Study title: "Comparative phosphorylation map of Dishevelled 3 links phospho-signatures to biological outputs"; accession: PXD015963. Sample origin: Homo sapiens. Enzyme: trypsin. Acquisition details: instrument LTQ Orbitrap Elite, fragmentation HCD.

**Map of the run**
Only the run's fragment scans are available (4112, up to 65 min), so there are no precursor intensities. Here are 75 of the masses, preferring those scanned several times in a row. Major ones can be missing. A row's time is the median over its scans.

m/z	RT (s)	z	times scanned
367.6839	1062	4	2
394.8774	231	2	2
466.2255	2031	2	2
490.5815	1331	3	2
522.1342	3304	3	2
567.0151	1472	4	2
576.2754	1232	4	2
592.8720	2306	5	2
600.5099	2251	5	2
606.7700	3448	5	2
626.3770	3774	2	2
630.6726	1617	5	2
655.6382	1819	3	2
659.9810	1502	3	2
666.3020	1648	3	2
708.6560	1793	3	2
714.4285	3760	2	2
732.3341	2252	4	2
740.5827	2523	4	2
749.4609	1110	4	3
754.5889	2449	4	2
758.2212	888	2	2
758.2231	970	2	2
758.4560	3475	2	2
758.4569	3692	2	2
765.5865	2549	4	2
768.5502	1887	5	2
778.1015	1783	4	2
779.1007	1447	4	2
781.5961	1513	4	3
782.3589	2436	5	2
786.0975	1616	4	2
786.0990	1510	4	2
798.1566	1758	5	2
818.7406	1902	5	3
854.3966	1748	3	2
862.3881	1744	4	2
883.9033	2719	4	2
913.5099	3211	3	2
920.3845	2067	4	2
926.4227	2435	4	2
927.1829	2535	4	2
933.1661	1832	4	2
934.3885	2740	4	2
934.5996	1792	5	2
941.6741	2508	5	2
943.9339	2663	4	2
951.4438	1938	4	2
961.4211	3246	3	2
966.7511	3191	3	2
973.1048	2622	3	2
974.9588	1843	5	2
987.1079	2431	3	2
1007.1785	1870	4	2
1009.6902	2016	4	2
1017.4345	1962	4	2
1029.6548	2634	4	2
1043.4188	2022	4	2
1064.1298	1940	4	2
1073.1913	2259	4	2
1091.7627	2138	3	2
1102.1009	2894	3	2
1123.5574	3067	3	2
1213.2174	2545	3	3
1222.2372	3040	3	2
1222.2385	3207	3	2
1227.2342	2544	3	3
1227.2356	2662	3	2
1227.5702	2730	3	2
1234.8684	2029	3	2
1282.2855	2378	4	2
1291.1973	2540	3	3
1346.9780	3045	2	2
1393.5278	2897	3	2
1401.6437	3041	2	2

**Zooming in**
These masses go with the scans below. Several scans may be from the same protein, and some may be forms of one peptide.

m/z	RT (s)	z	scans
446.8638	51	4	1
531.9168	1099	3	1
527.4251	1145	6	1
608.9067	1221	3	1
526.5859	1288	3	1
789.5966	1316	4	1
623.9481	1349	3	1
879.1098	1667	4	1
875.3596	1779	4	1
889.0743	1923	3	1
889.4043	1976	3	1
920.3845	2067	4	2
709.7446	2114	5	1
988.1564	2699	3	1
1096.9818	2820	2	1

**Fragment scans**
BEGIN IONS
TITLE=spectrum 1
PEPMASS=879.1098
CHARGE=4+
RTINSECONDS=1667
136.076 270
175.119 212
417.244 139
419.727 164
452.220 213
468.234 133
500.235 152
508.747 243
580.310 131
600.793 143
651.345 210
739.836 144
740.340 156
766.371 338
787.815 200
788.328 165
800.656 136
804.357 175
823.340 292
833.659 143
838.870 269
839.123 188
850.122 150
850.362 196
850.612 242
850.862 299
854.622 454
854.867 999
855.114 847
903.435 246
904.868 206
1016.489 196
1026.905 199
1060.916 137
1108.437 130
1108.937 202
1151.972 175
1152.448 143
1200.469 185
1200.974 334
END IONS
Fragment matches: 175.119: y1, 417.244: y3, 580.310: y4, 651.345: y5, 766.371: y6, 903.435: y7, 452.220: y7 2+, 1016.489: b9, 508.747: b9 2+, 600.793: b11 2+, 739.836: b13 2+, 804.357: b14 2+, 787.815: y13-H3PO4 2+, 823.340: y14-H3PO4 2+, 904.868: y15-H3PO4 2+, 1026.905: y17-H3PO4 2+, 1108.437: y18-H3PO4 2+, 1200.469: y20-H3PO4 2+, 500.235: b9-NH3 2+, 854.622: parent-H3PO4 4+, 136.076: immonium Y, 740.340: b13 2+ 13C, 854.867: parent-H3PO4 4+ 13C, 855.114: parent-H3PO4 4+ 13C2, 1108.937: y18-H3PO4 2+ 13C, 1200.974: y20-H3PO4 2+ 13C
Peptide call: NRGLKEGM[+15.9949]NPSYDEYADS[+79.9663]DEDQHDAYLER (99%)
Source protein: FACT complex subunit SSRP1 (SSRP1, Q08945)

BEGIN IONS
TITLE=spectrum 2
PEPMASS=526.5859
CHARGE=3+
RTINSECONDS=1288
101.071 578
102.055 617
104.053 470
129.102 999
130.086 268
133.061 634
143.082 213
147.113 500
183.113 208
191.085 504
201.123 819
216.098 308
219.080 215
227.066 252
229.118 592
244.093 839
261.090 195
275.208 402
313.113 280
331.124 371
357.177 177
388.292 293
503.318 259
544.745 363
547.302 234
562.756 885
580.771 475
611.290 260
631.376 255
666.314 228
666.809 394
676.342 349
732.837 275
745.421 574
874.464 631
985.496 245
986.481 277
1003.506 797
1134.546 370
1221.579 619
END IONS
Fragment matches: 147.113: y1, 275.208: y2, 388.292: y3, 503.318: y4, 631.376: y5, 745.421: y6, 874.464: y7, 1003.506: y8, 1134.546: y9, 1221.579: y10, 611.290: y10 2+, 732.837: y12 2+, 229.118: b2, 357.177: b3, 129.102: y1-H2O, 130.086: y1-NH3, 985.496: y8-H2O, 986.481: y8-NH3, 666.314: y11-H2O 2+, 666.809: y11-NH3 2+, 201.123: a2, 191.085: int(SM-CO), 216.098: int(QS), 219.080: int(SM), 244.093: int(DQ), 261.090: int(ME), 313.113: int(DQS-H2O), 331.124: int(DQS), 101.071: immonium Q, 102.055: immonium E, 104.053: immonium M
Peptide call: LDQSMEENQDLKK (99%)
Source protein: Dixin (DIXDC1, Q155Q3)

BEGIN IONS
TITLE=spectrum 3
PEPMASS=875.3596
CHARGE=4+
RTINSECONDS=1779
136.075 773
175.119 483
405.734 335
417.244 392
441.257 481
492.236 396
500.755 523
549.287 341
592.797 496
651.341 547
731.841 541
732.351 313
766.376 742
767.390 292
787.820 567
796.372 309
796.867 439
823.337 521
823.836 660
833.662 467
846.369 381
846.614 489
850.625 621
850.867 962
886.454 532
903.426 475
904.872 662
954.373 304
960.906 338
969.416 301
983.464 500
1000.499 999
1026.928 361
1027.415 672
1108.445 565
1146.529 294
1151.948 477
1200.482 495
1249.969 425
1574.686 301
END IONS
Fragment matches: 175.119: y1, 417.244: y3, 651.341: y5, 766.376: y6, 903.426: y7, 1146.529: y9, 441.257: b4, 886.454: b8, 1000.499: b9, 500.755: b9 2+, 549.287: b10 2+, 592.797: b11 2+, 731.841: b13 2+, 796.372: b14 2+, 1108.445: b28 3+, 787.820: y13-H3PO4 2+, 823.337: y14-H3PO4 2+, 904.872: y15-H3PO4 2+, 1151.948: y19-H3PO4 2+, 1200.482: y20-H3PO4 2+, 983.464: b9-NH3, 492.236: b9-NH3 2+, 1574.686: b14-NH3, 850.625: parent-H3PO4 4+, 136.075: immonium Y, 796.867: b14 2+ 13C, 823.836: y14-H3PO4 2+ 13C
Peptide call: NRGLKEGMNPSYDEYADS[+79.9663]DEDQHDAYLER via the M+1 peak (99%)
Source protein: FACT complex subunit SSRP1 (SSRP1, Q08945)

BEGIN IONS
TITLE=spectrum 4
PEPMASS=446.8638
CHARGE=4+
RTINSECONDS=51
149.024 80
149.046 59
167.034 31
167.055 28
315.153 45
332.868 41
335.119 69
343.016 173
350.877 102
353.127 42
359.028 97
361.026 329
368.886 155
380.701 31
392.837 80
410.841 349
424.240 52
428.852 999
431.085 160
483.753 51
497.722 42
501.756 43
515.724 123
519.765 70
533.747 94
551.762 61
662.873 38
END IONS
Fragment matches: nothing assigned
Peptide call: unassigned

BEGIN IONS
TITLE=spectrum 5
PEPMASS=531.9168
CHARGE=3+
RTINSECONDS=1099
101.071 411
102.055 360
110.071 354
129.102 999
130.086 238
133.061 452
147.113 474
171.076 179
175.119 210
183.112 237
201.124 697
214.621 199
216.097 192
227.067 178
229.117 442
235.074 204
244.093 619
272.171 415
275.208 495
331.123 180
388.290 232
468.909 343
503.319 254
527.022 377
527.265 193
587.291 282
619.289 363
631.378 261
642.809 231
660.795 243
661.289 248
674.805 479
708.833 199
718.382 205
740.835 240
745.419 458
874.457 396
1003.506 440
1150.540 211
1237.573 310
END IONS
Relative to scan 2, this peptide measures about 15.99 Da heavier. The peaks in common include that scan's y1, y2, y3, y4, y5, y6, y7 and y8. Shifted by that mass, divided by the ion's charge: scan 2's y9 to 1150.540, y10 to 1237.573, y10 2+ to 619.289, y12 2+ to 740.835.
Fragment matches: 147.113: y1, 275.208: y2, 388.290: y3, 503.319: y4, 631.378: y5, 745.419: y6, 874.457: y7, 1003.506: y8, 1150.540: y9, 1237.573: y10, 619.289: y10 2+, 740.835: y12 2+, 229.117: b2, 129.102: y1-H2O, 130.086: y1-NH3, 587.291: y10-CH4SO 2+, 674.805: y11-NH3 2+, 708.833: y12-CH4SO 2+, 201.124: a2, 216.097: int(QS), 235.074: int(SM[+15.9949]), 244.093: int(DQ), 331.123: int(DQS), 101.071: immonium Q, 102.055: immonium E
Peptide call: LDQSM[+15.9949]EENQDLKK (99%)
Source protein: Dixin (DIXDC1, Q155Q3)

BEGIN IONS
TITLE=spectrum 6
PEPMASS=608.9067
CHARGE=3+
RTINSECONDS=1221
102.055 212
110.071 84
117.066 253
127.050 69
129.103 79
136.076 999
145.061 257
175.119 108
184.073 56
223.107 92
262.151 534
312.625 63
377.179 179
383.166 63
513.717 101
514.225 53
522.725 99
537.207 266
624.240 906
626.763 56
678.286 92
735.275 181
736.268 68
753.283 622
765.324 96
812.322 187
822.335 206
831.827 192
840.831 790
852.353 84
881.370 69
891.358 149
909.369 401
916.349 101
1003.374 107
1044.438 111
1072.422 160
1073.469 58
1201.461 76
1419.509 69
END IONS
Fragment matches: 175.119: y1, 262.151: y2, 377.179: y3, 537.207: y4, 624.240: y5, 312.625: y5 2+, 753.283: y6, 916.349: y7, 1003.374: y8, 812.322: y13 2+, 840.831: y14 2+, 145.061: b2, 822.335: b8, 909.369: b9, 1072.422: b10, 1201.461: b11, 735.275: y6-H2O, 831.827: y14-H2O 2+, 127.050: b2-H2O, 184.073: b3-H2O, 891.358: b9-H2O, 117.066: a2, 881.370: a9, 1044.438: a10, 102.055: immonium E, 136.076: immonium Y
Peptide call: GSGGERYDSYESC[+57.0215]DSR (99%)
Source protein: A-kinase anchor protein 8-like (AKAP8L, Q9ULX6)

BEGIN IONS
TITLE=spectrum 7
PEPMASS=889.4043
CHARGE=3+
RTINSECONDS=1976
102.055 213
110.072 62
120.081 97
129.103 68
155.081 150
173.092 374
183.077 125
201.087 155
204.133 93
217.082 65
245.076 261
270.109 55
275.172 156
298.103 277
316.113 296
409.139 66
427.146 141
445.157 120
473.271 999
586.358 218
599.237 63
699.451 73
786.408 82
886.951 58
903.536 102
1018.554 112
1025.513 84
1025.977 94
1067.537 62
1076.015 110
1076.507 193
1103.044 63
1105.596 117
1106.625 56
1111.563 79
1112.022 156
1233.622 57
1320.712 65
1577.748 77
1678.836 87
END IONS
Fragment matches: 204.133: y2, 275.172: y3, 473.271: y5, 586.358: y6, 699.451: y7, 903.536: y9, 1018.554: y10, 1105.596: y11, 786.408: y15 2+, 1076.015: y20 2+, 201.087: b2, 316.113: b3, 445.157: b4, 129.103: y1-H2O, 183.077: b2-H2O, 298.103: b3-H2O, 427.146: b4-H2O, 599.237: b6-H2O, 102.055: a1, 173.092: a2, 217.082: int(DE-CO), 245.076: int(DE), 110.072: immonium H, 120.081: immonium F, 1076.507: y20 2+ 13C
Peptide call: EADEATNYNSHNSQSN[+0.9840]GFLLPTAGK (98%)
Source protein: Dixin (DIXDC1, Q155Q3)

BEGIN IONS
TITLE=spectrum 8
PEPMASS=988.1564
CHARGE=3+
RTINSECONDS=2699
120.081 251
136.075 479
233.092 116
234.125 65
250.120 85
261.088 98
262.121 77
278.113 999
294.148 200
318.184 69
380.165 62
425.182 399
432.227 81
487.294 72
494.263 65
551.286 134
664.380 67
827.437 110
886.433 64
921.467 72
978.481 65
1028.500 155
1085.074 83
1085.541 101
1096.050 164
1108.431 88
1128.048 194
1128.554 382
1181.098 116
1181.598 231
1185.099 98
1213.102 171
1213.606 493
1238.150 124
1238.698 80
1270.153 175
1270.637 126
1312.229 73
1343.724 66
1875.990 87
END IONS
Fragment matches: 294.148: y2, 494.263: y4, 551.286: y5, 664.380: y6, 827.437: y7, 1128.554: y21 2+, 1185.099: y22 2+, 1213.606: y23 2+, 1270.153: y24 2+, 978.481: b8, 487.294: y5-CH4SO, 1181.598: y23-CH4SO 2+, 1238.150: y24-CH4SO 2+, 318.184: int(FLG), 120.081: immonium F, 136.075: immonium Y
Peptide call: HHFLGIC[+57.0215]IVGQSNDRGDGGIYIGSIM[+15.9949]K via the M+2 peak (90%)
Source protein: Putative segment polarity protein dishevelled homolog DVL1P1 (DVL1P1, P54792)

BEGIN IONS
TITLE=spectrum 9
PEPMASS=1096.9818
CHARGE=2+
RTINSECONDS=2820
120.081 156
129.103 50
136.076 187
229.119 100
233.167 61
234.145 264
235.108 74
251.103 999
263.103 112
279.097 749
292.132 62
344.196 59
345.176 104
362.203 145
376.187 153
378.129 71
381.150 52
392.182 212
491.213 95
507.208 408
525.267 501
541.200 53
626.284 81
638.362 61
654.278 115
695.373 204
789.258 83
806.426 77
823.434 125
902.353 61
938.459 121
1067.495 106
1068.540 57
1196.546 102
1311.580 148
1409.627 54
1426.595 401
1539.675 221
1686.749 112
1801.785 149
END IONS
Fragment matches: 234.145: y2, 362.203: y3, 525.267: y4, 695.373: y6, 823.434: y7, 938.459: y8, 1067.495: y9, 1196.546: y10, 1311.580: y11, 1426.595: y12, 1539.675: y13, 1686.749: y14, 1801.785: y15, 279.097: b2, 392.182: b3, 507.208: b4, 654.278: b5, 129.103: y1-H2O, 344.196: y3-H2O, 345.176: y3-NH3, 251.103: a2, 626.284: a5, 229.119: int(LD), 235.108: int(DF-CO), 263.103: int(DF), 376.187: int(LDF), 491.213: int(DFLD), 120.081: immonium F, 136.076: immonium Y
Peptide call: DYLDFLDDEEDQGIYQSK (99%)
Source protein: DNA replication licensing factor MCM3 (MCM3, P25205)

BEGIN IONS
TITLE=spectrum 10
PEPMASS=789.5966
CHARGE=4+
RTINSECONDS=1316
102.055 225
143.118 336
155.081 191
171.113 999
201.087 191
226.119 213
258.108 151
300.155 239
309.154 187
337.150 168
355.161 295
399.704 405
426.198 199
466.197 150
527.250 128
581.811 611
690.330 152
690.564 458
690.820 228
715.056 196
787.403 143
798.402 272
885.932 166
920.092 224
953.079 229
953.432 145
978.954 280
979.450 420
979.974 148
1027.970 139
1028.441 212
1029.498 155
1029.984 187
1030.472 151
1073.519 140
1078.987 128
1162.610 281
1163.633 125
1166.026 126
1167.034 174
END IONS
Fragment matches: 798.402: y6, 399.704: y6 2+, 1162.610: y10, 581.811: y10 2+, 171.113: b2, 300.155: b3, 978.954: y18-H3PO4 2+, 1167.034: y22-H3PO4 2+, 143.118: a2, 226.119: int(PGA), 258.108: int(GAE), 355.161: int(AEPG), 426.198: int(PGAEA), 102.055: immonium E, 979.450: y18-H3PO4 2+ 13C
Peptide call: VAEPGAEATSSTGEES[+79.9663]GSEHPPAVPM[+15.9949]HNKR (30%); VAEPGAEATSSTGEESGS[+79.9663]EHPPAVPM[+15.9949]HNKR (25%)
Too few site-determining ions to place the modification firmly.
Source protein: Ribosomal RNA processing protein 1 homolog B (RRP1B, Q14684), if the peptide is right

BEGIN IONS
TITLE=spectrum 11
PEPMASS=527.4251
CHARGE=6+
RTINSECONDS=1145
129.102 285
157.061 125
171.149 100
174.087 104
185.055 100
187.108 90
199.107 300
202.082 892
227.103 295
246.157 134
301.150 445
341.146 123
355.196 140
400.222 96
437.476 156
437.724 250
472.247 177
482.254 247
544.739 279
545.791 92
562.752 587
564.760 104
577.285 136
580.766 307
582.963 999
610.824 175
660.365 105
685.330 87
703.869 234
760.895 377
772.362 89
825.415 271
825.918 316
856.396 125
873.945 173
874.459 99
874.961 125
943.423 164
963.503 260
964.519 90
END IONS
Fragment matches: 246.157: y2, 472.247: y4, 963.503: y8, 482.254: y8 2+, 610.824: y10 2+, 660.365: y11 2+, 703.869: y12 2+, 760.895: y13 2+, 825.415: y14 2+, 873.945: y15 2+, 582.963: y15 3+, 202.082: b2, 301.150: b3, 400.222: b4, 185.055: b2-NH3, 577.285: b11-H2O 2+, 174.087: a2, 187.108: int(VS), 199.107: int(PT), 227.103: int(PE), 341.146: int(PEN), 355.196: int(EKP), 825.918: y14 2+ 13C
Peptide call: SNVVSPTKNEDNGAPENSVEKPHEKPEAR (90%)
Source protein: La-related protein 4 (LARP4, Q71RC2)

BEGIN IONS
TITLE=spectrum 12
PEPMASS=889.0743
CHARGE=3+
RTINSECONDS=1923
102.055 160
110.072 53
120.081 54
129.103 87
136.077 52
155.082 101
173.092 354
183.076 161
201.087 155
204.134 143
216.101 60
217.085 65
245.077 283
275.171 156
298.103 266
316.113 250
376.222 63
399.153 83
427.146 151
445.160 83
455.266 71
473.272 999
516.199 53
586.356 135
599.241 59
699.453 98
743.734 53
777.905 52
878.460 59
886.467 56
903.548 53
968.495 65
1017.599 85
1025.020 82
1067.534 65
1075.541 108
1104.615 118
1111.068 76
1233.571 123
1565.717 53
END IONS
Relative to scan 7, this peptide measures about 0.99 Da lighter. Recurring here: that scan's b2, b3, b4, y2, y3, y5, y6 and y7. Moved by the same mass: that scan's y11 to 1104.615.
Fragment matches: 204.134: y2, 275.171: y3, 376.222: y4, 473.272: y5, 586.356: y6, 699.453: y7, 1104.615: y11, 201.087: b2, 316.113: b3, 445.160: b4, 516.199: b5, 129.103: y1-H2O, 455.266: y5-H2O, 183.076: b2-H2O, 298.103: b3-H2O, 427.146: b4-H2O, 599.241: b6-H2O, 102.055: a1, 173.092: a2, 245.077: int(DE), 110.072: immonium H, 120.081: immonium F, 136.077: immonium Y
Peptide call: EADEATNYNSHNSQSNGFLLPTAGK (90%)
Source protein: Dixin (DIXDC1, Q155Q3)

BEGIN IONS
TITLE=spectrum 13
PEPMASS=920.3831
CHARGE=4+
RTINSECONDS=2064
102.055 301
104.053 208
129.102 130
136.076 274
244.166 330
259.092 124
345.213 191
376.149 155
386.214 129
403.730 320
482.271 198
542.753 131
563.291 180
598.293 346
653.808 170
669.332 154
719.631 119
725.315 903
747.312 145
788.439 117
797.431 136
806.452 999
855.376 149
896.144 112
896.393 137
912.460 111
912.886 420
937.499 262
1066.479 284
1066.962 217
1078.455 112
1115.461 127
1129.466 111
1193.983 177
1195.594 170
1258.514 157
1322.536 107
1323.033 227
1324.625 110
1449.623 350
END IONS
Fragment matches: 244.166: y2, 345.213: y3, 482.271: y4, 806.452: y7, 403.730: y7 2+, 937.499: y8, 1195.594: y10, 1324.625: y11, 1115.461: y18 2+, 386.214: b3, 598.293: b5, 669.332: b6, 797.431: b7, 912.460: b8, 542.753: b10 2+, 1449.623: b13, 725.315: b13 2+, 855.376: b15 2+, 912.886: b16 2+, 129.102: y1-H2O, 788.439: y7-H2O, 653.808: y11-H2O 2+, 1066.479: b10-H2O, 1078.455: b19-H3PO4 2+, 1322.536: b23-H3PO4 2+, 259.092: int(EE), 376.149: int(YDP), 563.291: int(PQVHT), 102.055: immonium E, 104.053: immonium M, 136.076: immonium Y, 1323.033: b23-H3PO4 2+ 13C
Peptide call: TRQPDAKDGDSYDPYDFS[+79.9663]DTEEEMPQVHTPK (80%); TRQPDAKDGDSYDPYDFSDT[+79.9663]EEEMPQVHTPK (20%)
Too few site-determining ions to place the modification firmly.
Source protein: DNA replication licensing factor MCM3 (MCM3, P25205)

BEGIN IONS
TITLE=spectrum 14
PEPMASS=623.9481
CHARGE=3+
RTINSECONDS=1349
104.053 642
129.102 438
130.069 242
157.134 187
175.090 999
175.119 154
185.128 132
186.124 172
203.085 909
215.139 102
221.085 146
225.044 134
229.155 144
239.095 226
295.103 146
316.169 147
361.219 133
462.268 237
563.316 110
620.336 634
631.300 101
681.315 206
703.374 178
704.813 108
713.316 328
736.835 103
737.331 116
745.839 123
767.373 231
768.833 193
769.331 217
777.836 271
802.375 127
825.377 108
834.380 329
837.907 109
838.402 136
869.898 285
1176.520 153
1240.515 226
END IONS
Fragment matches: nothing assigned
Peptide call: not identified

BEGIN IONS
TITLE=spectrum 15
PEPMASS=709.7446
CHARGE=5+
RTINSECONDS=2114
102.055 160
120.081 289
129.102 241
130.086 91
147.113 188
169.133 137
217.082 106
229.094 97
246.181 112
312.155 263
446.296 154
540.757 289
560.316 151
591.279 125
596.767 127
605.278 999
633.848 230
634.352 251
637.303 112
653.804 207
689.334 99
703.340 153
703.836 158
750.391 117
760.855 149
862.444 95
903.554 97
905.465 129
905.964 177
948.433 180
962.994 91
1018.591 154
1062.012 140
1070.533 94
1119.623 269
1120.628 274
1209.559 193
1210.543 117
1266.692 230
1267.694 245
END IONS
Fragment matches: 147.113: y1, 246.181: y2, 446.296: y4, 903.554: y8, 1018.591: y9, 1119.623: y10, 560.316: y10 2+, 1266.692: y11, 633.848: y11 2+, 905.465: y16 2+, 1070.533: y19 2+, 637.303: b5, 750.391: b6, 540.757: b9 2+, 1209.559: b10, 605.278: b10 2+, 653.804: b11 2+, 703.340: b12 2+, 760.855: b13 2+, 129.102: y1-H2O, 130.086: y1-NH3, 1062.012: y19-NH3 2+, 596.767: b10-NH3 2+, 217.082: int(SE), 229.094: int(NN), 312.155: int(PVD), 102.055: immonium E, 120.081: immonium F, 634.352: y11 2+ 13C, 703.836: b12 2+ 13C, 905.964: y16 2+ 13C, 1120.628: y10 13C, 1267.694: y11 13C
Peptide call: NKEQHLSENEPVDTNSDNNLFTDTDLKSIVK (99%)
Source protein: Nibrin (NBN, O60934)

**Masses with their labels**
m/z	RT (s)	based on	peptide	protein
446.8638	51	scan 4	unlabelled	-
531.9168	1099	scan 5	LDQSM[+15.9949]EENQDLKK	DIXDC1
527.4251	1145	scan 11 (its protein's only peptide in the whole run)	SNVVSPTKNEDNGAPENSVEKPHEKPEAR	LARP4 (rests on one peptide)
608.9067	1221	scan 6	GSGGERYDSYESC[+57.0215]DSR	AKAP8L
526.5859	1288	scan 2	LDQSMEENQDLKK	DIXDC1
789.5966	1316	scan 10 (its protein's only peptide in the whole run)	VAEPGAEATSSTGEES[+79.9663]GSEHPPAVPM[+15.9949]HNKR (only a guess)	RRP1B, if the peptide is right (rests on one peptide)
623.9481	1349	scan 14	unlabelled	-
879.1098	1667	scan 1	NRGLKEGM[+15.9949]NPSYDEYADS[+79.9663]DEDQHDAYLER	SSRP1
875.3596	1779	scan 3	NRGLKEGMNPSYDEYADS[+79.9663]DEDQHDAYLER via the M+1 peak	SSRP1
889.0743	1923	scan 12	EADEATNYNSHNSQSNGFLLPTAGK	DIXDC1
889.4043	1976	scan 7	EADEATNYNSHNSQSN[+0.9840]GFLLPTAGK	DIXDC1
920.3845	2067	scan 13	TRQPDAKDGDSYDPYDFS[+79.9663]DTEEEMPQVHTPK (site uncertain)	MCM3
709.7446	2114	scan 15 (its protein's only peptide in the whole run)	NKEQHLSENEPVDTNSDNNLFTDTDLKSIVK	NBN (rests on one peptide)
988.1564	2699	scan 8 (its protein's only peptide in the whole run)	HHFLGIC[+57.0215]IVGQSNDRGDGGIYIGSIM[+15.9949]K via the M+2 peak	DVL1P1 (rests on one peptide)
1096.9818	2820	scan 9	DYLDFLDDEEDQGIYQSK	MCM3

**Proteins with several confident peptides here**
- Scans 2, 5, 7 and 12: 2 peptides of Dixin (DIXDC1, Q155Q3). These scans cover residues 343-355 and 476-500 of its 683 residues.
- Scans 9 and 13: 2 peptides of DNA replication licensing factor MCM3 (MCM3, P25205). These scans cover residues 18-35 and 694-724 of its 808 residues.